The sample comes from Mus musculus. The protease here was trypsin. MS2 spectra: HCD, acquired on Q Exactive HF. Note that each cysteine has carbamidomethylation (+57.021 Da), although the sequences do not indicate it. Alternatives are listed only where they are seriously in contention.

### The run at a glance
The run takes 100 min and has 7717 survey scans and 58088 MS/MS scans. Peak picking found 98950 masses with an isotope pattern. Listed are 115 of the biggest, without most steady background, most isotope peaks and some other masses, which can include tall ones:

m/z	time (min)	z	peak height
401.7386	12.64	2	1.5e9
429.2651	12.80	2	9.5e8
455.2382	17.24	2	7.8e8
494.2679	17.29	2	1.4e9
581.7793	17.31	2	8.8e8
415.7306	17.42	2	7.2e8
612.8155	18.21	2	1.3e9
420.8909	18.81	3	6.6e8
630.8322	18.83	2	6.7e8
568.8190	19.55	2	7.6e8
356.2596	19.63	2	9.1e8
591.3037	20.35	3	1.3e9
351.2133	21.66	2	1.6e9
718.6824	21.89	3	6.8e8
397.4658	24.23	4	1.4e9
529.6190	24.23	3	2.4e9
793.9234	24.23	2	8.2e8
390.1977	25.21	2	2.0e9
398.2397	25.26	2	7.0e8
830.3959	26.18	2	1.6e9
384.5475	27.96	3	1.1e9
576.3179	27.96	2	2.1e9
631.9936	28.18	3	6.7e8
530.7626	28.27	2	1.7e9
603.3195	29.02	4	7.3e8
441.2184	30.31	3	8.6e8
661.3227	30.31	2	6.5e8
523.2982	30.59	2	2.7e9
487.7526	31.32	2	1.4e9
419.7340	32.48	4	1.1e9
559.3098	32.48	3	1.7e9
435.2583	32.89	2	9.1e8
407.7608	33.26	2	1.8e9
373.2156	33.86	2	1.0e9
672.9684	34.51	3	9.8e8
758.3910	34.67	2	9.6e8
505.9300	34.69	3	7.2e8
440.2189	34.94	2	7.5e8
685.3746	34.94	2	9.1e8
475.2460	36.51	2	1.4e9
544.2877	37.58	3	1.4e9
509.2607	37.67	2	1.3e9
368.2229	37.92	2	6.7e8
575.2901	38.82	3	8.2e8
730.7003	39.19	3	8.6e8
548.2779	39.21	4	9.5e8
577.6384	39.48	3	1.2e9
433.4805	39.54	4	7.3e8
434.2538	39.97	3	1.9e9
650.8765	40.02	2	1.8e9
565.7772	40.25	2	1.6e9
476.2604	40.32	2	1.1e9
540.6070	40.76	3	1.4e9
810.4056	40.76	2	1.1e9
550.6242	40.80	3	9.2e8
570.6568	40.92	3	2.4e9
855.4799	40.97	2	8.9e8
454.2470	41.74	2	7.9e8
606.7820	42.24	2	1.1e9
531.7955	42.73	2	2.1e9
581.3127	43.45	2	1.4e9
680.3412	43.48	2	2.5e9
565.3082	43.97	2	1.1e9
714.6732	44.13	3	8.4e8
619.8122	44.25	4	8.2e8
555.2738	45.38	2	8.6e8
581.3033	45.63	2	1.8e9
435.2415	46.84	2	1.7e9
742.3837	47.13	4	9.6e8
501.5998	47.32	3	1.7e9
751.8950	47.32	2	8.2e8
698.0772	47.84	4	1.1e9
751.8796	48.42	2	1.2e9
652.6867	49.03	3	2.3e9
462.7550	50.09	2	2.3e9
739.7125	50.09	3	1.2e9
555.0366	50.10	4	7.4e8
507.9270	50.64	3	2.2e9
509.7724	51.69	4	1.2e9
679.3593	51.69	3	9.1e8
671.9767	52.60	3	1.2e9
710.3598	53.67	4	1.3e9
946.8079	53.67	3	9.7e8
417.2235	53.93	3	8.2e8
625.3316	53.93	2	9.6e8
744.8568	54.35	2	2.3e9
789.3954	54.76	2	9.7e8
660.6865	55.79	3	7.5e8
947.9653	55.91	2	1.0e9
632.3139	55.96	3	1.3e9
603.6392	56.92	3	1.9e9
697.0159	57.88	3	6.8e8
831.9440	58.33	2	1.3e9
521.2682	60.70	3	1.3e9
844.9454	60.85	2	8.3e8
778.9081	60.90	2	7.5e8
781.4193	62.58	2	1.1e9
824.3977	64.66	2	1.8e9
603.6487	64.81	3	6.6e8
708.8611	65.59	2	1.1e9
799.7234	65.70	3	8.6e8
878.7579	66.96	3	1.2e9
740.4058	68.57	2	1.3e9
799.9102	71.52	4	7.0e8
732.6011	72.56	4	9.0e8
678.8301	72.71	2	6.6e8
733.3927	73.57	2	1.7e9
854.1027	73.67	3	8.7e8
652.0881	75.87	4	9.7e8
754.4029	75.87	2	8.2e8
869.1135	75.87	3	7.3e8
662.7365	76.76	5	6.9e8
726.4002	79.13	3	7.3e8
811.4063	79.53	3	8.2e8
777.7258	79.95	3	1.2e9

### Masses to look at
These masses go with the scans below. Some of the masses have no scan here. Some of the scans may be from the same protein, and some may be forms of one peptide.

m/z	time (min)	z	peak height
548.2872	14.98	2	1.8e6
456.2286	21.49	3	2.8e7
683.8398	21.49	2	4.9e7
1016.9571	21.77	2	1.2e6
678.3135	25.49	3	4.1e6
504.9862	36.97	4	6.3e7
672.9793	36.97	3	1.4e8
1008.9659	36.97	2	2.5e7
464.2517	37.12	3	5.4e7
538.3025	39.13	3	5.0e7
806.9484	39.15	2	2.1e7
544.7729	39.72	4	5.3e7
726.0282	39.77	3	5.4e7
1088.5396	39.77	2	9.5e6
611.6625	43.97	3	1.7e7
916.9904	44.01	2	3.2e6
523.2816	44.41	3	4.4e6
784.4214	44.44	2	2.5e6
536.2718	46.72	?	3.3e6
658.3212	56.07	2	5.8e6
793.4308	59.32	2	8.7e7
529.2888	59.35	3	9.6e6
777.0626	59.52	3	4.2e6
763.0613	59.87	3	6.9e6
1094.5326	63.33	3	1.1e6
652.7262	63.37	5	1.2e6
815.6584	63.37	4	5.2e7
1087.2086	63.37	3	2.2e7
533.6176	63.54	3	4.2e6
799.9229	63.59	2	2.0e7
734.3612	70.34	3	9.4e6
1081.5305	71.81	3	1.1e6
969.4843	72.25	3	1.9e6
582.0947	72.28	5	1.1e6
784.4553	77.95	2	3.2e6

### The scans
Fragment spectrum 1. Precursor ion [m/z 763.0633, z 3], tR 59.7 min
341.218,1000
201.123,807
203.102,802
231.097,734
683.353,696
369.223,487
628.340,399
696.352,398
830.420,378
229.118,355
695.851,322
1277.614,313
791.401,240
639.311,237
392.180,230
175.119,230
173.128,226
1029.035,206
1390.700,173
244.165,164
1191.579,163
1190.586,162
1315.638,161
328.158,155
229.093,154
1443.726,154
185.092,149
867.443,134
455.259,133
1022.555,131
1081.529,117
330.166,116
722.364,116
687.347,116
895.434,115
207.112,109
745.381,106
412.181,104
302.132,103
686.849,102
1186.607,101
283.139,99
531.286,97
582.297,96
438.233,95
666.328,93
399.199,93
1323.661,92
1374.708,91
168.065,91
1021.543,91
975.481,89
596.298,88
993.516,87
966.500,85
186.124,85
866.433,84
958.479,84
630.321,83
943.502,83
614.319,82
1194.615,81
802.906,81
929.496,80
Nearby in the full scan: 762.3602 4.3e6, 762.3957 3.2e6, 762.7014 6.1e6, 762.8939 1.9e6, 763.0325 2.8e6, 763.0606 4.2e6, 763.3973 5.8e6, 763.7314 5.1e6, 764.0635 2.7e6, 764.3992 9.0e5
Identified fragments: TV-CO internal at 173.13 | TV internal at 201.12 | a2 at 203.10 | b2 at 231.10 | y2 at 244.17 | b3 at 302.13 | y3 at 341.22 | b5-H2O at 412.18 | y4-NH3 at 438.23 | y4 at 455.26 | y6-NH3 at 666.33 | y6 at 683.35 | y12²⁺ at 722.36 | b8 at 745.38 | b15²⁺ at 802.91 | y7 at 830.42 | y16²⁺ at 929.50 | y8 at 943.50 | y18²⁺ at 993.52 | y19²⁺ at 1029.04 | y10 at 1186.61 | y11 at 1315.64 | y12 at 1443.73
Rank 1: TEAGATLTVKEDQIFPMNPPK - probable

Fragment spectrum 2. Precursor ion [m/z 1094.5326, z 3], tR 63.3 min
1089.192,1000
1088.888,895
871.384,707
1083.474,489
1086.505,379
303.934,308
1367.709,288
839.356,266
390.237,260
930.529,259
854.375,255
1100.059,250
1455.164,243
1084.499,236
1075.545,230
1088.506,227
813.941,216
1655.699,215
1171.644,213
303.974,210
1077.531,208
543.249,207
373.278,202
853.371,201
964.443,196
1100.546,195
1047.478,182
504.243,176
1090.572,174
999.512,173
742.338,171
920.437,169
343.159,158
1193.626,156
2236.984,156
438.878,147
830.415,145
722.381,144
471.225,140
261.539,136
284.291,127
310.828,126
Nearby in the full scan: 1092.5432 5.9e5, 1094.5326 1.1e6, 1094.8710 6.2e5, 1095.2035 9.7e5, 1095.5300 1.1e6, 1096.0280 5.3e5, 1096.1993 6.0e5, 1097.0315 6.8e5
Identified fragments: y3 at 373.28 | b4 at 543.25 | b6 at 742.34 | y15²⁺ at 813.94 | b7-H2O at 853.37 | b7 at 871.38 | b9 at 1083.47 | y21²⁺ at 1100.06 | b27²⁺ at 1455.16 | b15 at 1655.70
Rank 1: QREEQAEPDGTEVADKAAYLQGLNSADLLK, carrying a sodium ion in place of a proton (+21.982 Da) at an undetermined site - uncertain

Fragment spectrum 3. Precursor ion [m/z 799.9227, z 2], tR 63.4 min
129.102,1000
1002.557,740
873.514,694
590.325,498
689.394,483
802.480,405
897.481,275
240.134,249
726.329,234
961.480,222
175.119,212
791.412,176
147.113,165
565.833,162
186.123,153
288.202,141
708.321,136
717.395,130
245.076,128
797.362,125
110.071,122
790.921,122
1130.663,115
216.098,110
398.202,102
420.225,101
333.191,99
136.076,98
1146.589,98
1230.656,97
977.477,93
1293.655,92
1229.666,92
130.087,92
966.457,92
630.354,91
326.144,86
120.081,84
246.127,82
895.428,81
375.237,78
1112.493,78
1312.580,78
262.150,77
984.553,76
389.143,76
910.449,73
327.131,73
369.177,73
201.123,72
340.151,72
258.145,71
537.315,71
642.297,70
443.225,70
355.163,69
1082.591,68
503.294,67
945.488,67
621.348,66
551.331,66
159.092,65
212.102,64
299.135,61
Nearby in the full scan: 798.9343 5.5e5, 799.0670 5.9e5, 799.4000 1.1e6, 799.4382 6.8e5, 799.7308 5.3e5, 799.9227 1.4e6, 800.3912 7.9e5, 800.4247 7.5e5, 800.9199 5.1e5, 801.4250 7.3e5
Identified fragments: y1 at 175.12 | LS internal at 201.12 | SQ internal at 216.10 | EK-H2O internal at 240.13 | DE internal at 245.08 | EK internal at 258.15 | y2 at 262.15 | b3 at 340.15 | y3 at 375.24 | y4 at 503.29 | y10²⁺ at 565.83 | y5 at 590.33 | y11-H2O²⁺ at 621.35 | y11²⁺ at 630.35 | y6 at 689.39 | b6-H2O at 708.32 | b6 at 726.33 | p-H2O²⁺ at 790.92 | p-NH3²⁺ at 791.41 | b7 at 797.36 | y7 at 802.48 | y8 at 873.51 | b8 at 910.45 | y9-H2O at 984.55 | y9 at 1002.56 | y10 at 1130.66
Rank 1: (pyro)-QLDEKEALVSQLSR - secure

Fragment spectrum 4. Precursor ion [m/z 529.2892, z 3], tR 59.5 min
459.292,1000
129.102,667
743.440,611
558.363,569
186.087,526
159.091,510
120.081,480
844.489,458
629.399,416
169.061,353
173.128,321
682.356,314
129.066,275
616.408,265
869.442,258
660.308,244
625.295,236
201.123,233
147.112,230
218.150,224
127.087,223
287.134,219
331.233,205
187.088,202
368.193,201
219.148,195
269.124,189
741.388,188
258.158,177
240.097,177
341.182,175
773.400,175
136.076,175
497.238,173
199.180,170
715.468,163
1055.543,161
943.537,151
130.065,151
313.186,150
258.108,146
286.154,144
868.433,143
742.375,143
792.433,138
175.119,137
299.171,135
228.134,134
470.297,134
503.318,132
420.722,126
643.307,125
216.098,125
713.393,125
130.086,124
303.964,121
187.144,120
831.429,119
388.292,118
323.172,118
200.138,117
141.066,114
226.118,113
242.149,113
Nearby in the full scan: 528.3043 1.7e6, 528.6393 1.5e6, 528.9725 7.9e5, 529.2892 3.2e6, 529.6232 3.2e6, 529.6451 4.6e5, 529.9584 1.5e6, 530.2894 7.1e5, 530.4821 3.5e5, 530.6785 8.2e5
Identified fragments: GA internal at 129.07 | y1-H2O at 129.10 | y1-NH3 at 130.09 | y1 at 147.11 | b2-NH3 at 169.06 | b2 at 186.09 | y2-H2O at 200.14 | y2-NH3 at 201.12 | TN internal at 216.10 | y2 at 218.15 | QV internal at 228.13 | EQ-H2O internal at 240.10 | GAL internal at 242.15 | EQ internal at 258.11 | b3-H2O at 269.12 | b3 at 287.13 | AVGA internal at 299.17 | GALA internal at 313.19 | y3 at 331.23 | b4-H2O at 368.19 | y5 at 459.29 | b5-H2O at 497.24 | y6 at 558.36 | b6-H2O at 625.30 | y7 at 629.40 | b6 at 643.31 | b7 at 742.38 | y8 at 743.44 | y9 at 844.49
Rank 1: GQTVEQVTNAVGALAK - secure

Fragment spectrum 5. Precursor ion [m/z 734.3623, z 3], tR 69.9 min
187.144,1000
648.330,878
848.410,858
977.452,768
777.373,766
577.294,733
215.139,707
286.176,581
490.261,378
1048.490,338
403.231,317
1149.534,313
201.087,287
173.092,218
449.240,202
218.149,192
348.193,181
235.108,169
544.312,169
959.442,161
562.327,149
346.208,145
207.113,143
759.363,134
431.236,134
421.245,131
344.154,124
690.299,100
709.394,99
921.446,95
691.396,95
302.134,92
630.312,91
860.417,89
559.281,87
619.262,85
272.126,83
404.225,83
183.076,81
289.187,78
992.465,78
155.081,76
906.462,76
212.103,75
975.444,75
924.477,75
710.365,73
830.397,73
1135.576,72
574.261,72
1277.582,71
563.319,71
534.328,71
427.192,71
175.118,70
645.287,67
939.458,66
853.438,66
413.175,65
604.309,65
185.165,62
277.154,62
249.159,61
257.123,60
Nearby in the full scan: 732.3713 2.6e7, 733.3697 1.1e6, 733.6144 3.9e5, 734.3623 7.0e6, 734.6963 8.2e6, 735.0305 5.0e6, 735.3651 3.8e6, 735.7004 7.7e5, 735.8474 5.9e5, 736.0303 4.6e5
Identified fragments: TA-H2O internal at 155.08 | TA internal at 173.09 | AE-H2O internal at 183.08 | a2 at 187.14 | AE internal at 201.09 | AY-CO internal at 207.11 | b2 at 215.14 | y2 at 218.15 | AY internal at 235.11 | YL-CO internal at 249.16 | GAQ internal at 257.12 | AEA internal at 272.13 | YL internal at 277.15 | b3 at 286.18 | y3 at 289.19 | TAE internal at 302.13 | SGAQ internal at 344.15 | y4 at 346.21 | LAY internal at 348.19 | y5 at 403.23 | a4 at 421.25 | b4 at 449.24 | y6 at 490.26 | a5 at 534.33 | b5-H2O at 544.31 | y7-H2O at 559.28 | b5 at 562.33 | y7 at 577.29 | y8 at 648.33 | b6 at 709.39 | y9-H2O at 759.36 | y9 at 777.37 | y10-H2O at 830.40 | y10 at 848.41 | b8 at 853.44 | b9-H2O at 906.46 | b9 at 924.48 | y11-H2O at 959.44 | y11 at 977.45 | y12 at 1048.49 | b11-H2O at 1135.58 | y13 at 1149.53
Rank 1: TLAYLFSGAQTAEAEASSGGAAK - secure

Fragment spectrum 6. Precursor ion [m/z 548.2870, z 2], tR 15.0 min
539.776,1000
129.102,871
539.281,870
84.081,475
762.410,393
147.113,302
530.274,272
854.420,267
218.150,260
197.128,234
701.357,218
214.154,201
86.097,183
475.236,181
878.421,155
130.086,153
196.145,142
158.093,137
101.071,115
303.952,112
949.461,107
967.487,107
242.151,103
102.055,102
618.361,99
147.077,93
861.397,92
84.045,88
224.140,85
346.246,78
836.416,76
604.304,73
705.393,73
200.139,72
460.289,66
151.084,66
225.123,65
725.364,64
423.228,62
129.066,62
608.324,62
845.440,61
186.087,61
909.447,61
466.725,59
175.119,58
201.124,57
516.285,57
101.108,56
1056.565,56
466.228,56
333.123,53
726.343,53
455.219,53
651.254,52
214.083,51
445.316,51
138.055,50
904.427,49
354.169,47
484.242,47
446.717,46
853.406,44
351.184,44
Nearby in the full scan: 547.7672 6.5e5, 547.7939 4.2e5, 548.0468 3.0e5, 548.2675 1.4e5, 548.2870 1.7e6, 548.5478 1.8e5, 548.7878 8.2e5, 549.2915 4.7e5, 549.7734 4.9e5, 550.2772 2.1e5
Identified fragments: immonium E-H2O at 84.05 | immonium K-NH3 at 84.08 | immonium L/I at 86.10 | a1 at 101.07 | immonium K at 101.11 | immonium E at 102.06 | y1-H2O at 129.10 | y1-NH3 at 130.09 | y1 at 147.11 | y2-H2O at 200.14 | y2-NH3 at 201.12 | a2 at 214.15 | y2 at 218.15 | b2-H2O at 224.14 | b2-NH3 at 225.12 | b2 at 242.15 | y3 at 346.25 | b3-NH3 at 354.17 | y4 at 445.32 | b8-H2O²⁺ at 466.23 | b8-NH3²⁺ at 466.73 | b8²⁺ at 475.24 | p-H2O²⁺ at 539.28 | p-NH3²⁺ at 539.78 | b5 at 651.25 | y7-H2O at 836.42 | y7 at 854.42 | b7-NH3 at 861.40 | b7 at 878.42 | b8 at 949.46
Rank 1: QLEEEVKAK and a sodium ion in place of a proton (+21.982 Da), position not fixed by the fragments - probable

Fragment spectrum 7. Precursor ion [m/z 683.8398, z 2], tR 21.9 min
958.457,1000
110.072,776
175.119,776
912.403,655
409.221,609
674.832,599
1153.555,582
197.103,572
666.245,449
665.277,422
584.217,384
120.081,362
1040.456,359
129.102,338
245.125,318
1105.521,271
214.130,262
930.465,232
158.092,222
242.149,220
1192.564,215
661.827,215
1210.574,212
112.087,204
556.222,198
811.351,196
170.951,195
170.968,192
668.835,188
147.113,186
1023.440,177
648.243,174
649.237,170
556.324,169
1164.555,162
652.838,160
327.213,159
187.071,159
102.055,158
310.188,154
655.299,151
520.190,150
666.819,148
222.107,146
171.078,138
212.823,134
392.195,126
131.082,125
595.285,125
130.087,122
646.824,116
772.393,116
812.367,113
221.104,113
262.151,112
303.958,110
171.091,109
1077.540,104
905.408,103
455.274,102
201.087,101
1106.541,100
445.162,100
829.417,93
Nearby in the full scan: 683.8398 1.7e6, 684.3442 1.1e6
Identified fragments: immonium E at 102.06 | immonium R-NH3 at 112.09 | immonium F at 120.08 | y1-NH3 at 158.09 | y1 at 175.12 | GE internal at 187.07 | b2-NH3 at 197.10 | b2 at 214.13 | LQ internal at 242.15 | y2-NH3 at 245.13 | y2 at 262.15 | b3-NH3 at 310.19 | b3 at 327.21 | y3-NH3 at 392.20 | y3 at 409.22 | b4 at 455.27 | b5 at 556.32 | y5 at 595.29 | y11-NH3²⁺ at 646.82 | y6-NH3 at 665.28 | p-H2O²⁺ at 674.83 | b7 at 772.39 | y7 at 811.35 | b8 at 829.42 | y8 at 912.40 | a9 at 930.47 | b9 at 958.46 | y9-NH3 at 1023.44 | y9 at 1040.46 | a10 at 1077.54 | b10 at 1105.52 | y10 at 1153.56 | b11 at 1192.56
Rank 1: GRLQTESGEFSR - secure

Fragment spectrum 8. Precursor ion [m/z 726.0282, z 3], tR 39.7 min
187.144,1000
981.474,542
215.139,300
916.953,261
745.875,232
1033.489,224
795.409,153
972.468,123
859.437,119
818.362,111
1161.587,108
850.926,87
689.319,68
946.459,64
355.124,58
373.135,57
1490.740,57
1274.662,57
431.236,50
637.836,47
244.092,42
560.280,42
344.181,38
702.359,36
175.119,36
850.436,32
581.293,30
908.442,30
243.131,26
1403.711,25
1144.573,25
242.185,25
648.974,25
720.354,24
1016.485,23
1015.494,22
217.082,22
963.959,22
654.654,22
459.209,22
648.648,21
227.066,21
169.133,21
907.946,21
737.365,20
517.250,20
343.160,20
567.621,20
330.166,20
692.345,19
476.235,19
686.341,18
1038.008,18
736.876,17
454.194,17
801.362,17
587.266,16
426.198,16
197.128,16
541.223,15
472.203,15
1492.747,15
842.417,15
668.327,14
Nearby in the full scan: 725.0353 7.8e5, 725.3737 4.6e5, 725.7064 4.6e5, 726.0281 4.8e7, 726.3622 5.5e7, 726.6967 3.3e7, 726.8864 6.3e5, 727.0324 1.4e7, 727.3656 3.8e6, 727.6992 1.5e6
Identified fragments: y1 at 175.12 | a2 at 187.14 | b2-H2O at 197.13 | b2 at 215.14 | SE internal at 217.08 | LK internal at 242.19 | LE internal at 243.13 | DQ internal at 244.09 | SEL internal at 330.17 | DQV internal at 343.16 | b3 at 344.18 | EDQ-H2O internal at 355.12 | EDQ internal at 373.14 | y3 at 431.24 | b4 at 459.21 | EDQV internal at 472.20 | y8²⁺ at 517.25 | y4 at 560.28 | y9²⁺ at 581.29 | b5 at 587.27 | y10²⁺ at 637.84 | y16³⁺ at 654.65 | b6-H2O at 668.33 | b6 at 686.34 | y5 at 689.32 | y17³⁺ at 692.35 | y11²⁺ at 702.36 | p-NH3³⁺ at 720.35 | y12-H2O²⁺ at 736.88 | y12-NH3²⁺ at 737.37 | y12²⁺ at 745.88 | y13²⁺ at 795.41 | y6 at 818.36 | y14-H2O²⁺ at 850.44 | y14-NH3²⁺ at 850.93 | y14²⁺ at 859.44 | y15-H2O²⁺ at 907.95 | y15-NH3²⁺ at 908.44 | y15²⁺ at 916.95 | y7 at 946.46 | y16-H2O²⁺ at 972.47 | y16²⁺ at 981.47 | b9 at 1015.49 | y8 at 1033.49 | y17²⁺ at 1038.01 | y9 at 1161.59 | y10 at 1274.66 | y11 at 1403.71 | y12 at 1490.74
Rank 1: TLEDQVSELKSKEEEQQR - secure

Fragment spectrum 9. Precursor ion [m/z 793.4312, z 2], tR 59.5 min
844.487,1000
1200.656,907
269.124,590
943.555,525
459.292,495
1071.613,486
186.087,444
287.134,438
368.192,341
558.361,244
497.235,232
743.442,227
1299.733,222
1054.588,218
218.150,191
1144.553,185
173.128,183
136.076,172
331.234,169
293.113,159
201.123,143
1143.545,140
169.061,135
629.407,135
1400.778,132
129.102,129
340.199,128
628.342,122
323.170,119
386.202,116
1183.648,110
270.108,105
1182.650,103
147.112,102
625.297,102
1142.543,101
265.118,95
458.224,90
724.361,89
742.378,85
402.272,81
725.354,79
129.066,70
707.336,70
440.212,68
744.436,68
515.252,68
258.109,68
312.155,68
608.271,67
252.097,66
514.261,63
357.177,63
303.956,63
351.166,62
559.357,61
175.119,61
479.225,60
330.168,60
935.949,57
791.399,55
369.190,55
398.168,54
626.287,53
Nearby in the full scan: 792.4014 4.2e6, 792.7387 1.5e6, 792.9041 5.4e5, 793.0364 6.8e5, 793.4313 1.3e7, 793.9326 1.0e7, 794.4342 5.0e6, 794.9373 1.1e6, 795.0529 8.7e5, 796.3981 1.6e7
The same neutral mass as scan 4, at another charge and at about the same time. The peaks in common include scan 4's b7, y1, y2, y3, y5, y6, y8 and y9.
Identified fragments: GA internal at 129.07 | y1-H2O at 129.10 | y1 at 147.11 | b2-NH3 at 169.06 | b2 at 186.09 | y2-NH3 at 201.12 | y2 at 218.15 | EQ internal at 258.11 | b3-H2O at 269.12 | b3-NH3 at 270.11 | b3 at 287.13 | TVE-H2O internal at 312.16 | TVE internal at 330.17 | y3 at 331.23 | VEQ internal at 357.18 | b4-H2O at 368.19 | b4 at 386.20 | y4 at 402.27 | QTVE internal at 458.22 | y5 at 459.29 | b5-H2O at 497.24 | y6 at 558.36 | b6-H2O at 625.30 | b7-H2O at 724.36 | b7 at 742.38 | y8 at 743.44 | y9 at 844.49 | y10 at 943.56 | y11-NH3 at 1054.59 | y11 at 1071.61 | y12-H2O at 1182.65 | y12-H2O+i at 1183.65 | y12 at 1200.66 | y13 at 1299.73 | y14 at 1400.78
Rank 1: GQTVEQVTNAVGALAK - secure

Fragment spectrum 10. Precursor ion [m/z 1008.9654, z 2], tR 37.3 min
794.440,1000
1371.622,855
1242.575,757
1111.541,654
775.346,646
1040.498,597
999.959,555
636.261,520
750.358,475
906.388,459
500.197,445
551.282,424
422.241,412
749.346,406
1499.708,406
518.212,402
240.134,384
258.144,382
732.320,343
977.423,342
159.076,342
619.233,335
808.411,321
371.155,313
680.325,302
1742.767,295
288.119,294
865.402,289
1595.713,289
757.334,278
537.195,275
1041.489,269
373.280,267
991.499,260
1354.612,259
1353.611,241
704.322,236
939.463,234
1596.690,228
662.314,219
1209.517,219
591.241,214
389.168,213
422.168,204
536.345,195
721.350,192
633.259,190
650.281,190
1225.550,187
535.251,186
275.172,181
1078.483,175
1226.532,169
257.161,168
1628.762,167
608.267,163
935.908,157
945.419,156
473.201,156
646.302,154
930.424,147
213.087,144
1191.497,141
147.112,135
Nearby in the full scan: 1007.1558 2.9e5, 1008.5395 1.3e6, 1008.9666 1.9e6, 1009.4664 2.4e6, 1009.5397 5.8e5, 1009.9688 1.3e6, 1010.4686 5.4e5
Identified fragments: y1 at 147.11 | b2 at 159.08 | y2-H2O at 257.16 | y2-NH3 at 258.14 | y2 at 275.17 | b3 at 288.12 | b4-H2O at 371.16 | b4 at 389.17 | y3 at 422.24 | b5-H2O at 500.20 | b5 at 518.21 | y4 at 551.28 | b6 at 646.30 | y5-H2O at 662.31 | y5 at 680.33 | y12²⁺ at 750.36 | b7-H2O at 757.33 | b7 at 775.35 | y6 at 808.41 | y14²⁺ at 865.40 | b8 at 906.39 | b16²⁺ at 935.91 | y7 at 939.46 | b9 at 977.42 | p-H2O²⁺ at 999.96 | y8 at 1040.50 | b10 at 1078.48 | y9 at 1111.54 | b11-H2O at 1191.50 | b11 at 1209.52 | y10-NH3 at 1225.55 | y10 at 1242.58 | y11-H2O at 1353.61 | y11-NH3 at 1354.61 | y11 at 1371.62 | y12 at 1499.71 | b14 at 1595.71 | y13 at 1628.76 | b15 at 1742.77
Rank 1: SAETEKEMATMKEEFQK - secure

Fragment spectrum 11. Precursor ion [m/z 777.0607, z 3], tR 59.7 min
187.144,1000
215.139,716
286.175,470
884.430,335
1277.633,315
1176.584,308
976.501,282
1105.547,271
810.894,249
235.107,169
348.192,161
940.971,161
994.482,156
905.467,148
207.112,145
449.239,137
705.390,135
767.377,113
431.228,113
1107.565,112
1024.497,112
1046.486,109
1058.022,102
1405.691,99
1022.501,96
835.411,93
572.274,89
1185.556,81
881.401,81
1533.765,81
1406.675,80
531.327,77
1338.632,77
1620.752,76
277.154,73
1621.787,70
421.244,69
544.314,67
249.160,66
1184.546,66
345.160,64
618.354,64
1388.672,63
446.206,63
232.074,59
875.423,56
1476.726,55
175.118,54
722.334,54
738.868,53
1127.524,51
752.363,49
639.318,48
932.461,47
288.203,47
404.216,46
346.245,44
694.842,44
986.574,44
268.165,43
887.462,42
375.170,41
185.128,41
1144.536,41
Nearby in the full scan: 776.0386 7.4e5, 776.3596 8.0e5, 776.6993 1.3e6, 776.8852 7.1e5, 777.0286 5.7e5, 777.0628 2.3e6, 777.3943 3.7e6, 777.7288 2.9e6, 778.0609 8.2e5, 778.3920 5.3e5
Against scan 5, this peptide measures about 128.10 Da heavier. Recurring here: scan 5's b2, b3 and b4. Shifted by that mass: that scan's y2 to 346.25 (y3 here), y5 to 531.33 (y6 here), y6 to 618.35 (y7 here), y7 to 705.39 (y8 here), y9 to 905.47 (y10 here).
Identified fragments: LA internal at 185.13 | a2 at 187.14 | AY-CO internal at 207.11 | b2 at 215.14 | AY internal at 235.11 | YL-CO internal at 249.16 | b3-H2O at 268.17 | YL internal at 277.15 | b3 at 286.18 | y3 at 346.25 | LAY internal at 348.19 | a4 at 421.24 | b4-H2O at 431.23 | b4 at 449.24 | y6 at 531.33 | b5-H2O at 544.31 | y7 at 618.35 | y14²⁺ at 639.32 | y15-NH3²⁺ at 694.84 | y8 at 705.39 | y16²⁺ at 738.87 | y17²⁺ at 767.38 | y18²⁺ at 810.89 | y19-H2O²⁺ at 875.42 | y19²⁺ at 884.43 | y10-H2O at 887.46 | y10 at 905.47 | y20-NH3²⁺ at 932.46 | y20²⁺ at 940.97 | y11 at 976.50 | y21²⁺ at 1022.50 | y22²⁺ at 1058.02 | y12 at 1105.55 | y13 at 1176.58 | y14 at 1277.63 | y15-NH3 at 1388.67 | y15 at 1405.69 | y16 at 1476.73
Rank 1: TLAYLFSGAQTAEAEASSGGAAKK - secure

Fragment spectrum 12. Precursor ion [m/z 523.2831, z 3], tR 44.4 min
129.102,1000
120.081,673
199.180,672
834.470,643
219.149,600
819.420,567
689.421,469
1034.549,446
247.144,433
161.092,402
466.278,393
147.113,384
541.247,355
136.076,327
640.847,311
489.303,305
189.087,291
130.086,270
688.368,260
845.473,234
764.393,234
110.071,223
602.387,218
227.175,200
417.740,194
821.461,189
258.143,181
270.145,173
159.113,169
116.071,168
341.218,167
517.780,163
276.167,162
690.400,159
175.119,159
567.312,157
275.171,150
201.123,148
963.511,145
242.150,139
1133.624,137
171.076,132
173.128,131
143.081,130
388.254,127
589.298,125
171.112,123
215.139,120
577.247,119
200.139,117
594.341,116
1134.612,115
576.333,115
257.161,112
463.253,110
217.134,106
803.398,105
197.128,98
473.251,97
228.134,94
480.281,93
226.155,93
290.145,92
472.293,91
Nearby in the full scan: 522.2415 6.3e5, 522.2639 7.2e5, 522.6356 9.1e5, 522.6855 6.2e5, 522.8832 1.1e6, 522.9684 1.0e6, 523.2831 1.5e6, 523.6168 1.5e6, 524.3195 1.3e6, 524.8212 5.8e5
Identified fragments: immonium F at 120.08 | y1-H2O at 129.10 | y1-NH3 at 130.09 | y1 at 147.11 | a2 at 161.09 | b2-H2O at 171.08 | b2 at 189.09 | y3²⁺ at 197.13 | b3-H2O at 270.15 | y7²⁺ at 417.74 | y4-NH3 at 463.25 | y8-H2O²⁺ at 473.25 | y4 at 480.28 | y9²⁺ at 517.78 | y10²⁺ at 567.31 | PKESF internal at 589.30 | y11²⁺ at 640.85 | PKESFV internal at 688.37 | y7 at 834.47 | y8 at 963.51 | y9 at 1034.55 | y10 at 1133.62
Rank 1: TSVFVAEPKESFVK - secure

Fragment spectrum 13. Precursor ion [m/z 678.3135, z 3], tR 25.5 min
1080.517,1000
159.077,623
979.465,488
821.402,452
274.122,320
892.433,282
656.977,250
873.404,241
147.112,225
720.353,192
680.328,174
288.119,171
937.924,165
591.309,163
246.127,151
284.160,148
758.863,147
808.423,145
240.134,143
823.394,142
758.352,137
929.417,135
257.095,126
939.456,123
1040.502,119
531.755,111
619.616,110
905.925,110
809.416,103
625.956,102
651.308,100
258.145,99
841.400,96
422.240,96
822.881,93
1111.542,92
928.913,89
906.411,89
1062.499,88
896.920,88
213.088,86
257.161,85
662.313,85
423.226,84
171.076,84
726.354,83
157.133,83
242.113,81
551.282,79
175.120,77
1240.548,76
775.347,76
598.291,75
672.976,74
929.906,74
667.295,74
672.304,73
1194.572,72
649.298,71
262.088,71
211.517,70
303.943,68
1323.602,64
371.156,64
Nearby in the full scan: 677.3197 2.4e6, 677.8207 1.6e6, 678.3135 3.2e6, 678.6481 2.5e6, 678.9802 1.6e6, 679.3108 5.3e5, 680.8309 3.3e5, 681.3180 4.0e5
Against scan 10, this peptide measures about 16.00 Da heavier. Recurring here: scan 10's y1, y3, y4, y5, y6, y7, y8 and y9. Shifted by that mass, divided by the ion's charge: scan 10's y12²⁺ to 758.35, y14²⁺ to 873.40.
Identified fragments: y1 at 147.11 | b2 at 159.08 | y2-H2O at 257.16 | y2-NH3 at 258.15 | b3 at 288.12 | b4-H2O at 371.16 | y3 at 422.24 | y4 at 551.28 | y16³⁺ at 649.30 | p-CH4SO³⁺ at 656.98 | y5-H2O at 662.31 | p-H2O³⁺ at 672.30 | y5 at 680.33 | y12²⁺ at 758.35 | b7 at 775.35 | y6 at 808.42 | y13²⁺ at 822.88 | y14²⁺ at 873.40 | y15-CH4SO²⁺ at 905.93 | y15-H2O²⁺ at 928.91 | y15-NH3²⁺ at 929.42 | y15²⁺ at 937.92 | y7 at 939.46 | y8 at 1040.50 | y9 at 1111.54 | y10-CH4SO at 1194.57 | y10-H2O at 1240.55
Rank 1: SAETEKEM(ox)ATMKEEFQK - secure

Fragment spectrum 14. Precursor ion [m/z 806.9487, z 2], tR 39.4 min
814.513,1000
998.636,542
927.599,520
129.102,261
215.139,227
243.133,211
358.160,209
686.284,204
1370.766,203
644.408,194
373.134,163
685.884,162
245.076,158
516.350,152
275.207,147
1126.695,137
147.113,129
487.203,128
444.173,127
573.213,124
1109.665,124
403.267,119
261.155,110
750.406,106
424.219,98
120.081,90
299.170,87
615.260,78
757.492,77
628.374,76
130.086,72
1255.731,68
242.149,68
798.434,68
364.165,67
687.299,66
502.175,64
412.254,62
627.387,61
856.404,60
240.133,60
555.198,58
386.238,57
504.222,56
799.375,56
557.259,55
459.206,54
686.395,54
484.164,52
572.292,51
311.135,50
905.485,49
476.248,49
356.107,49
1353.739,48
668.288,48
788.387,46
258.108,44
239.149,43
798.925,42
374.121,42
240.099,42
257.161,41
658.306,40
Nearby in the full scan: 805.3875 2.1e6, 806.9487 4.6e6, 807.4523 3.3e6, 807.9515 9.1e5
Identified fragments: y1-H2O at 129.10 | y1-NH3 at 130.09 | y1 at 147.11 | a2 at 215.14 | EQ-H2O internal at 240.10 | IQ internal at 242.15 | b2 at 243.13 | ED internal at 245.08 | QK internal at 257.16 | EQ internal at 258.11 | y2 at 275.21 | GIQ internal at 299.17 | EDE-H2O internal at 356.11 | b3 at 358.16 | DEQ internal at 373.13 | EDE internal at 374.12 | y3-NH3 at 386.24 | y3 at 403.27 | IGIQ internal at 412.25 | DEQA internal at 444.17 | a4 at 459.21 | b4 at 487.20 | EDEQ internal at 502.18 | y4 at 516.35 | b5 at 615.26 | y5-NH3 at 627.39 | y11²⁺ at 628.37 | y5 at 644.41 | b6-H2O at 668.29 | y12²⁺ at 685.88 | y13²⁺ at 750.41 | y6 at 757.49 | p-NH3²⁺ at 798.43 | b7 at 799.38 | y7 at 814.51 | b8 at 856.40 | y8 at 927.60 | y9 at 998.64 | y10-NH3 at 1109.67 | y10 at 1126.70 | y11 at 1255.73 | y12-NH3 at 1353.74 | y12 at 1370.77
Rank 1: IEDEQAIGIQLQKK - secure

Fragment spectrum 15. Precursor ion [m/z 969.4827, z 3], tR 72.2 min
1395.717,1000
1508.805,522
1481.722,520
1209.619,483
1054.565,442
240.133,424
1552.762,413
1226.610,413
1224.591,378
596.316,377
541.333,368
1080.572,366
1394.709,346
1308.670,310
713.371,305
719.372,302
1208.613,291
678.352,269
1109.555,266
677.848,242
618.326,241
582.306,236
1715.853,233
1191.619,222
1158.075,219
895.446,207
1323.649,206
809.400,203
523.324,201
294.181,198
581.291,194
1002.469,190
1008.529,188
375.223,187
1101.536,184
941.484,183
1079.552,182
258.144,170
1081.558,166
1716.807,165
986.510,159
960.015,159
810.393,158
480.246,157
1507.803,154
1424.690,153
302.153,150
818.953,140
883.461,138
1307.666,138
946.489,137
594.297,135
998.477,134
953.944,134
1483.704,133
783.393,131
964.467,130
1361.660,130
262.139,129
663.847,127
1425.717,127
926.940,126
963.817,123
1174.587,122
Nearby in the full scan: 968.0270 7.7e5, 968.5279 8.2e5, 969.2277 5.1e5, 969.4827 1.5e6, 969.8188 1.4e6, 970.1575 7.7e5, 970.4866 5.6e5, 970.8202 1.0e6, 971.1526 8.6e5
Identified fragments: b3-NH3 at 240.13 | GTV internal at 258.14 | y2 at 262.14 | y3 at 375.22 | b6 at 594.30 | b11²⁺ at 596.32 | y5 at 618.33 | b12²⁺ at 677.85 | b12²⁺+i at 678.35 | b13²⁺ at 713.37 | y6 at 719.37 | b15-H2O²⁺ at 783.39 | b8-H2O at 810.39 | y16²⁺ at 926.94 | b9 at 941.48 | y8 at 946.49 | p-NH3³⁺ at 963.82 | b10 at 1054.57 | y9 at 1109.56 | b11-NH3 at 1174.59 | b11 at 1191.62 | y10 at 1224.59 | y11 at 1323.65 | y12 at 1424.69 | b13 at 1425.72 | y13 at 1481.72 | y14 at 1552.76 | y15 at 1715.85
Rank 1: GKAEAHFSLIHYAGTVDYNITGWLDK - secure
Apparently also in the isolation window: AVEKLSVEALNSLTGEFK (2+, m/z 968.02): y2 at 294.18 | y4 at 480.25 | b5 at 541.33 | y5 at 581.29 | y8 at 895.45 | y9 at 1008.53 | y11 at 1208.61 | y13 at 1394.71 | y14 at 1507.80

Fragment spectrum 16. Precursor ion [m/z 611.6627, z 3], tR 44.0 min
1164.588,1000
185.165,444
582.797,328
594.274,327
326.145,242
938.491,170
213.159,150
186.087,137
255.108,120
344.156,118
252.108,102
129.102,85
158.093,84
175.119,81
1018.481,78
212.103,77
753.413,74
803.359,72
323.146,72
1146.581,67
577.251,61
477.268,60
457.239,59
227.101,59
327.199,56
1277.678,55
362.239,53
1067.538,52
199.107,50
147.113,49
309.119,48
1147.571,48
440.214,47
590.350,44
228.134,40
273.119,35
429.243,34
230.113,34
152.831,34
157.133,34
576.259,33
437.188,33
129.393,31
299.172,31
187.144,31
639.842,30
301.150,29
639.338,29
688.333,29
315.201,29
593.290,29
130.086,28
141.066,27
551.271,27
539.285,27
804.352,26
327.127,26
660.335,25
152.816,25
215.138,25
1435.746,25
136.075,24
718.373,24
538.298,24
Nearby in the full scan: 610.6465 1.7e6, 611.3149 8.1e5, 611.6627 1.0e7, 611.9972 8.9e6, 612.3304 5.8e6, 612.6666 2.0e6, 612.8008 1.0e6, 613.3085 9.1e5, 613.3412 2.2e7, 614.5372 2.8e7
Identified fragments: y1-H2O at 129.10 | y1-NH3 at 130.09 | immonium Y at 136.08 | y1 at 147.11 | NA-CO internal at 158.09 | a2 at 185.17 | NA internal at 186.09 | PE-CO internal at 199.11 | ASA-H2O internal at 212.10 | b2 at 213.16 | PE internal at 227.10 | LN internal at 228.13 | ASA internal at 230.11 | NAS-H2O internal at 255.11 | NAS internal at 273.12 | LNA internal at 299.17 | b3 at 327.20 | NASA internal at 344.16 | y3 at 362.24 | y4 at 477.27 | b6-H2O at 538.30 | b6-NH3 at 539.29 | y10²⁺ at 582.80 | y5 at 590.35 | y11²⁺ at 639.34 | y11²⁺+i at 639.84 | PEGQYI internal at 688.33 | y13²⁺ at 718.37 | y6 at 753.41 | y8 at 938.49 | y9 at 1067.54 | y10-H2O at 1146.58 | y10-NH3 at 1147.57 | y10 at 1164.59 | y11 at 1277.68 | y13 at 1435.75
Rank 1: VLNASAIPEGQYIDSKK - secure

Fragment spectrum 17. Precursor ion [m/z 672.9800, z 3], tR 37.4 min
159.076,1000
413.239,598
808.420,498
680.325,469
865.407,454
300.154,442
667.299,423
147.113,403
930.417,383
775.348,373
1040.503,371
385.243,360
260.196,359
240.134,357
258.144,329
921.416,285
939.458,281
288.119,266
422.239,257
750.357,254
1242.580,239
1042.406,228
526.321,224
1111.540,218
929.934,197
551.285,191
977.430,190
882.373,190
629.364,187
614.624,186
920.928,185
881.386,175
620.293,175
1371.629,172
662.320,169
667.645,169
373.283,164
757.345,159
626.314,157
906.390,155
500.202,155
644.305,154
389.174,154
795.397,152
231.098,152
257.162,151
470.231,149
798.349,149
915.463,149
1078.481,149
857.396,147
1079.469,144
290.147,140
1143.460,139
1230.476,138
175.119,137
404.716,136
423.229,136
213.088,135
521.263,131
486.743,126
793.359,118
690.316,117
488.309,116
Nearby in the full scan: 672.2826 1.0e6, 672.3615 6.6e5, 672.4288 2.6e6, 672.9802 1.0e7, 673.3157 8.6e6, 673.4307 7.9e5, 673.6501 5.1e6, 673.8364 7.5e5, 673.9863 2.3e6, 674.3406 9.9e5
The same neutral mass as scan 10, in a different charge state and at about the same time. The peaks in common include scan 10's y6, y7, y8, y9, y10, y11, y12²⁺ and y14²⁺.
Identified fragments: y1 at 147.11 | b2 at 159.08 | ET-H2O internal at 213.09 | ET internal at 231.10 | y2-H2O at 257.16 | y2-NH3 at 258.14 | b3 at 288.12 | b4 at 389.17 | y6²⁺ at 404.72 | y3 at 422.24 | y7²⁺ at 470.23 | b5-H2O at 500.20 | y4 at 551.29 | y15³⁺ at 620.29 | y5-H2O at 662.32 | p-NH3³⁺ at 667.30 | y5 at 680.33 | y12²⁺ at 750.36 | b7-H2O at 757.35 | b7 at 775.35 | b14²⁺ at 798.35 | y6 at 808.42 | y14²⁺ at 865.41 | b8 at 906.39 | y15-H2O²⁺ at 920.93 | y15-NH3²⁺ at 921.42 | y15²⁺ at 929.93 | y7 at 939.46 | b9 at 977.43 | y8 at 1040.50 | b10 at 1078.48 | y9 at 1111.54 | y10 at 1242.58 | y11 at 1371.63
Rank 1: SAETEKEMATMKEEFQK - secure

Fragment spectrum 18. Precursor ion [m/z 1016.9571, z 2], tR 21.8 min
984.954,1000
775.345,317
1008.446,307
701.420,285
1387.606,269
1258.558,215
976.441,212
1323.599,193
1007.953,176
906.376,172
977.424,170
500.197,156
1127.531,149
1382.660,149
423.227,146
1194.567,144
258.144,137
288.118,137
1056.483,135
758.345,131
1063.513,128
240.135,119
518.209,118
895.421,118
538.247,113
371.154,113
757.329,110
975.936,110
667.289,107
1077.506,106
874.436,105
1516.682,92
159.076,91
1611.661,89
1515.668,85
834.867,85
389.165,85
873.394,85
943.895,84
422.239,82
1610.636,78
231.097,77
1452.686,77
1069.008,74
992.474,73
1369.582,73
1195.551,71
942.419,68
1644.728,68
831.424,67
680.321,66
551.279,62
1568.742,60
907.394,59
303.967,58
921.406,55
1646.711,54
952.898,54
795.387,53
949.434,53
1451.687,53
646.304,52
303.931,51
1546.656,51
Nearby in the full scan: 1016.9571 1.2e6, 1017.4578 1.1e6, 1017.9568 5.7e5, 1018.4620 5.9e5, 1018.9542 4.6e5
The same neutral mass as scan 13, at another charge, but 4 min earlier. A modification may sit on another residue here, which would move the fragments between the two sites. Recurring here: scan 13's b2, b3, b7, y3, y4, y5, y12²⁺ and y14²⁺.
Identified fragments: b2 at 159.08 | ET internal at 231.10 | y2-NH3 at 258.14 | b3 at 288.12 | b4-H2O at 371.15 | b4 at 389.17 | y3 at 422.24 | b5-H2O at 500.20 | b5 at 518.21 | y4 at 551.28 | b6 at 646.30 | y5 at 680.32 | b7-H2O at 757.33 | y12²⁺ at 758.35 | b7 at 775.35 | y14²⁺ at 873.39 | b8 at 906.38 | b16²⁺ at 943.90 | b9 at 977.42 | p-CH4SO²⁺ at 984.95 | p-H2O²⁺ at 1007.95 | p-NH3²⁺ at 1008.45 | y8 at 1056.48 | y9 at 1127.53 | y10 at 1258.56 | y11-H2O at 1369.58 | y11 at 1387.61 | b14 at 1611.66 | y13 at 1644.73
Rank 1: SAETEKEMATM(ox)KEEFQK - probable

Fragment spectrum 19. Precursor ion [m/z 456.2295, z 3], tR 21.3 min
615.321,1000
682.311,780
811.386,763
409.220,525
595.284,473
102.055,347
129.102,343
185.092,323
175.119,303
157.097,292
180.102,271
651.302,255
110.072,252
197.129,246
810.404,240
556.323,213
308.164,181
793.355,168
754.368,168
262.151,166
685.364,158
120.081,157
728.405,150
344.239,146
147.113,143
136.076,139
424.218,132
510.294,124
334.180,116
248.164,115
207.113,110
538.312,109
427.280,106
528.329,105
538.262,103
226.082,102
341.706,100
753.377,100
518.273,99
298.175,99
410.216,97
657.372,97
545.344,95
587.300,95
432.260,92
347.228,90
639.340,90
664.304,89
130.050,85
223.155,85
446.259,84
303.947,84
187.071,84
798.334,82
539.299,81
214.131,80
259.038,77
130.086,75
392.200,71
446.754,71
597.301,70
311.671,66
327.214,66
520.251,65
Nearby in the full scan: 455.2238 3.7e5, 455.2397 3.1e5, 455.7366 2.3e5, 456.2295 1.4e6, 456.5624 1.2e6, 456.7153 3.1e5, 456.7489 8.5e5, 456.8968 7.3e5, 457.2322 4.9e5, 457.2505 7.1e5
The same neutral mass as scan 7, at another charge. The peaks in common include that scan's b2, b3, b5, y1, y2, y3 and y5.
Identified fragments: immonium E at 102.06 | immonium F at 120.08 | y1 at 175.12 | b2 at 214.13 | y2 at 262.15 | b3 at 327.21 | b6-H2O²⁺ at 334.18 | y3 at 409.22 | y4-H2O at 520.25 | a5 at 528.33 | y4 at 538.26 | b5-H2O at 538.31 | b5-NH3 at 539.30 | b5 at 556.32 | y5 at 595.28 | a6 at 657.37 | y6-H2O at 664.30 | y6 at 682.31 | b6 at 685.36 | y7-H2O at 793.36
Rank 1: GRLQTESGEFSR - secure

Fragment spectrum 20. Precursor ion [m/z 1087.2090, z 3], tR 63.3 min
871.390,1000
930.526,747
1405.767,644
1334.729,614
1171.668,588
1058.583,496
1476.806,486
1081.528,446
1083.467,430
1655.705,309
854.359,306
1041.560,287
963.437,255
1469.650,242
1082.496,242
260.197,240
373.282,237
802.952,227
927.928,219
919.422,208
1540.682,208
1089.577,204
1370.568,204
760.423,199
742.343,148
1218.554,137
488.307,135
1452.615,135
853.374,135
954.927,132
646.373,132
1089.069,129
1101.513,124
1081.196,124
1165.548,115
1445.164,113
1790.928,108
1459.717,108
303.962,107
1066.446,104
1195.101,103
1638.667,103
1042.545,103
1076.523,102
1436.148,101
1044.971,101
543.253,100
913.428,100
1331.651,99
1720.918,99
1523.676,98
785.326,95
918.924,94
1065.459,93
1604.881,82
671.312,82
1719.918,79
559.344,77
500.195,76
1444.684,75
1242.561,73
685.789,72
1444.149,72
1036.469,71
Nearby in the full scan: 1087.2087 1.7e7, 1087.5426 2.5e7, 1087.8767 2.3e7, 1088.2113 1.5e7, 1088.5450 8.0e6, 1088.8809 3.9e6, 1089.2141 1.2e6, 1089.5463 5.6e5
Identified fragments: y2 at 260.20 | y3 at 373.28 | y4 at 488.31 | PDGTE internal at 500.20 | b4 at 543.25 | y5 at 559.34 | y6 at 646.37 | b5 at 671.31 | b12²⁺ at 685.79 | b6 at 742.34 | y7 at 760.42 | y15²⁺ at 802.95 | b7-H2O at 853.37 | b7-NH3 at 854.36 | b7 at 871.39 | b17-H2O²⁺ at 918.92 | b17-NH3²⁺ at 919.42 | b17²⁺ at 927.93 | y9 at 930.53 | b18-NH3²⁺ at 954.93 | b18²⁺ at 963.44 | b19-NH3²⁺ at 1036.47 | y10-NH3 at 1041.56 | b19²⁺ at 1044.97 | y10 at 1058.58 | b9-H2O at 1065.46 | b9-NH3 at 1066.45 | p-H2O³⁺ at 1081.20 | p-NH3³⁺ at 1081.53 | b9 at 1083.47 | y21²⁺ at 1089.07 | y21²⁺+i at 1089.58 | b20²⁺ at 1101.51 | b21²⁺ at 1165.55 | y11 at 1171.67 | y23²⁺ at 1195.10 | y12 at 1334.73 | b12 at 1370.57 | y13 at 1405.77 | b27²⁺ at 1444.15 | b13-NH3 at 1452.62 | b13 at 1469.65 | y14 at 1476.81 | b14-NH3 at 1523.68 | b14 at 1540.68 | y15 at 1604.88 | b15-NH3 at 1638.67 | b15 at 1655.71 | y16 at 1719.92 | y16+i at 1720.92
Rank 1: QREEQAEPDGTEVADKAAYLQGLNSADLLK - secure

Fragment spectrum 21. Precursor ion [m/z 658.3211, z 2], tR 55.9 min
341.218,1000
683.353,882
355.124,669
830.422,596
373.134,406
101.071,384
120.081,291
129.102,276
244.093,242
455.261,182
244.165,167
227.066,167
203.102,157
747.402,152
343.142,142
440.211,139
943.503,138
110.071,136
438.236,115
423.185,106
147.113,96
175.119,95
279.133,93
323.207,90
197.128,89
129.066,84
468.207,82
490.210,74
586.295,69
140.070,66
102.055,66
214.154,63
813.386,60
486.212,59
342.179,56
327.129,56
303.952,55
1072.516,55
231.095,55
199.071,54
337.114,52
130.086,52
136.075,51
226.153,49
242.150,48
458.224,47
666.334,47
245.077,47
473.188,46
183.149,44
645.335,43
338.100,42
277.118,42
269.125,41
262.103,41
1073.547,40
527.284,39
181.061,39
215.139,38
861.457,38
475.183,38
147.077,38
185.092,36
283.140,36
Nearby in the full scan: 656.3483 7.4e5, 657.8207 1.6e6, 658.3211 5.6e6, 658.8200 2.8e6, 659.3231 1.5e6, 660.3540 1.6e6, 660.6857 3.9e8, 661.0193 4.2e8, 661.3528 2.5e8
Against scan 1, the neutral mass is about 971.54 Da lighter. Shared peaks include that scan's y2, y3, y4, y6, y7 and y8.
Identified fragments: immonium Q at 101.07 | a1 at 102.06 | immonium F at 120.08 | y1-H2O at 129.10 | y1-NH3 at 130.09 | y1 at 147.11 | QI-CO internal at 214.15 | y2-H2O at 226.15 | b2-H2O at 227.07 | QI internal at 242.15 | DQ internal at 244.09 | y2 at 244.17 | b2 at 245.08 | y3-H2O at 323.21 | y3 at 341.22 | y6²⁺ at 342.18 | PMN internal at 343.14 | b3-H2O at 355.12 | b3 at 373.13 | y4-NH3 at 438.24 | y4 at 455.26 | b4-H2O at 468.21 | FPMN internal at 490.21 | y5 at 586.30 | y6 at 683.35 | y7 at 830.42 | y8 at 943.50
Rank 1: EDQIFPMNPPK - secure

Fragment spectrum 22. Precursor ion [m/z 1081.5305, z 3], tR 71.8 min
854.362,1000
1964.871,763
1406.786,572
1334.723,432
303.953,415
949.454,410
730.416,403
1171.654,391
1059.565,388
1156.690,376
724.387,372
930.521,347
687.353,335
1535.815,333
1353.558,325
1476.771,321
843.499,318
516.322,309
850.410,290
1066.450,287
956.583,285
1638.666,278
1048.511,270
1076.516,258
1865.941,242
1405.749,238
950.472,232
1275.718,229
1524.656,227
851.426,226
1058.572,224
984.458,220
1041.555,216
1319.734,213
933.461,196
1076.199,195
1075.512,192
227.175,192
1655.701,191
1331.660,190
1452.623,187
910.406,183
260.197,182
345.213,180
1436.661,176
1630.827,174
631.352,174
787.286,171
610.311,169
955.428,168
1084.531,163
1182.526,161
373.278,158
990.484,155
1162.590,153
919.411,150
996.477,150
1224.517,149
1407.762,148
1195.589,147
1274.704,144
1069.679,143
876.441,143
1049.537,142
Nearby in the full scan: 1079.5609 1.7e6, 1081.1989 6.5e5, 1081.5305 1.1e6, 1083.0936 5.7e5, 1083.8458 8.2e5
Compared with scan 20, the neutral mass is about 17.04 Da lighter. Recurring here: scan 20's y2, y3, y9, y10, y11, y12 and y13. Moved by the same mass: that scan's b7 to 854.36, b9 to 1066.45, b12 to 1353.56, b13 to 1452.62, b15 to 1638.67.
Identified fragments: y2 at 260.20 | y3 at 373.28 | b7 at 854.36 | b17-H2O²⁺ at 910.41 | b17²⁺ at 919.41 | y9 at 930.52 | y10-NH3 at 1041.56 | y10 at 1058.57 | b9 at 1066.45 | p-H2O³⁺ at 1075.51 | y11 at 1171.65 | b11 at 1224.52 | y12 at 1334.72 | b12 at 1353.56 | y13 at 1405.75 | b13 at 1452.62 | b15 at 1638.67
Rank 1: (pyro)-QREEQAEPDGTEVADKAAYLQGLNSADLLK - probable

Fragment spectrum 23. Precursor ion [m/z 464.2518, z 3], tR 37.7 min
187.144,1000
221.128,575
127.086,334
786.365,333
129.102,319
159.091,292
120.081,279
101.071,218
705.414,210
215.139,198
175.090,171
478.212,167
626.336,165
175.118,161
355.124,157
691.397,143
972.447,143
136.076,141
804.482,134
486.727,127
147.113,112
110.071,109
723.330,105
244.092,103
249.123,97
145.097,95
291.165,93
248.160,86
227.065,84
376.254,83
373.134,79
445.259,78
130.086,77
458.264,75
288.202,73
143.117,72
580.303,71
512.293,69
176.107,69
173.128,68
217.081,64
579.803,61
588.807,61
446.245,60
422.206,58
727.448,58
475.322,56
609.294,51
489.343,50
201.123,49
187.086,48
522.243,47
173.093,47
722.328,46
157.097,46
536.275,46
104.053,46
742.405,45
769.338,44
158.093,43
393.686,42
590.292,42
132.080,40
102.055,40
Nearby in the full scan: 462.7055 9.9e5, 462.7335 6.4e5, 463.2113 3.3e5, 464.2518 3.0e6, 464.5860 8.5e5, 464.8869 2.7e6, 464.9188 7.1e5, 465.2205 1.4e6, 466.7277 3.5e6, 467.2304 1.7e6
Identified fragments: immonium Q at 101.07 | immonium E at 102.06 | y1-H2O at 129.10 | y1-NH3 at 130.09 | y1 at 147.11 | a2 at 187.14 | b2 at 215.14 | y2 at 248.16 | EDQ-H2O internal at 355.12 | EDQ internal at 373.13 | y3 at 376.25 | y8-NH3²⁺ at 458.26 | y4 at 475.32 | y10-H2O²⁺ at 579.80 | y10-H2O²⁺+i at 580.30 | y10²⁺ at 588.81 | y6 at 691.40 | y7 at 804.48
Rank 1: TLEDQLSEVKTK - uncertain; alternatively TLEDQVSELKTK - outside chance
Another sequence also explains some of the peaks.

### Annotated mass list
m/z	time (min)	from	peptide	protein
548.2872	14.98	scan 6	QLEEEVKAK with a sodium ion in place of a proton (+21.982 Da); the site is not settled	Myh2 (or a close relative)
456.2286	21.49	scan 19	GRLQTESGEFSR	Myh2
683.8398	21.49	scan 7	GRLQTESGEFSR	Myh2
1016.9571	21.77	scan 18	SAETEKEMATM(ox)KEEFQK	Myh2 (or a close relative)
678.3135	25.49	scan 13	SAETEKEM(ox)ATMKEEFQK	Myh2 (or a close relative)
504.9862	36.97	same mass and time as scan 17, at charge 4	SAETEKEMATMKEEFQK	Myh2 (or a close relative)
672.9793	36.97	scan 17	SAETEKEMATMKEEFQK	Myh2 (or a close relative)
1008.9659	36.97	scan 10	SAETEKEMATMKEEFQK	Myh2 (or a close relative)
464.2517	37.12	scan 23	TLEDQLSEVKTK (uncertain)	Myh4, if the peptide is right
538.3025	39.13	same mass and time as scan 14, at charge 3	IEDEQAIGIQLQKK	Myh2
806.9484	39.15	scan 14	IEDEQAIGIQLQKK	Myh2
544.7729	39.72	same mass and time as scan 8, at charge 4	TLEDQVSELKSKEEEQQR	Myh2 (or a close relative)
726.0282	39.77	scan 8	TLEDQVSELKSKEEEQQR	Myh2 (or a close relative)
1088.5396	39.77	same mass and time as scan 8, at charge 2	TLEDQVSELKSKEEEQQR	Myh2 (or a close relative)
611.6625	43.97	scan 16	VLNASAIPEGQYIDSKK	Myh2
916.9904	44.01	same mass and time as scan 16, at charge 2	VLNASAIPEGQYIDSKK	Myh2
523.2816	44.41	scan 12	TSVFVAEPKESFVK	Myh2
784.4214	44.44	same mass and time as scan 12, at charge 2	TSVFVAEPKESFVK	Myh2
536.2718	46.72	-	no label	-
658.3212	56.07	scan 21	EDQIFPMNPPK	Myh2
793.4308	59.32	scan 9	GQTVEQVTNAVGALAK	Myh2
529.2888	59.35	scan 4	GQTVEQVTNAVGALAK	Myh2
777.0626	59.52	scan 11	TLAYLFSGAQTAEAEASSGGAAKK	Myh2
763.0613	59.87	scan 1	TEAGATLTVKEDQIFPMNPPK	Myh2
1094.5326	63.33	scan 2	QREEQAEPDGTEVADKAAYLQGLNSADLLK with a sodium ion in place of a proton (+21.982 Da); the site is not settled (only a guess)	Myh2, if the peptide is right
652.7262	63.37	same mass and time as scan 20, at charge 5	QREEQAEPDGTEVADKAAYLQGLNSADLLK	Myh2
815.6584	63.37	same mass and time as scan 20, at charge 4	QREEQAEPDGTEVADKAAYLQGLNSADLLK	Myh2
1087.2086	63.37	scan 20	QREEQAEPDGTEVADKAAYLQGLNSADLLK	Myh2
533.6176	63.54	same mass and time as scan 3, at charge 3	(pyro)-QLDEKEALVSQLSR	Myh2
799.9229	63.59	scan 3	(pyro)-QLDEKEALVSQLSR	Myh2
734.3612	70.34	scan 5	TLAYLFSGAQTAEAEASSGGAAK	Myh2
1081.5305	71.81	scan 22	(pyro)-QREEQAEPDGTEVADKAAYLQGLNSADLLK	Myh2
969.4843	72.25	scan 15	GKAEAHFSLIHYAGTVDYNITGWLDK	Myh2
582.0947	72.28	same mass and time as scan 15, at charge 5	GKAEAHFSLIHYAGTVDYNITGWLDK	Myh2
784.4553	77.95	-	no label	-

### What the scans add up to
- Scans 1, 3, 4, 5, 6, 7, 8, 9, 10, 11, 12, 13, 14, 15, 16, 17, 18, 19, 20, 21 and 22: 15 peptides of Myosin-2 (Myh2, G3UW82). These scans cover residues 36-49, 64-84, 371-400, 417-432, 574-599, 619-642, 731-747, 849-865, 1101-1114, 1258-1275, 1285-1310 and 1325-1333 of its 1942 residues. 3 of the peptides could also come from a close relative. Scan 2 may belong here too.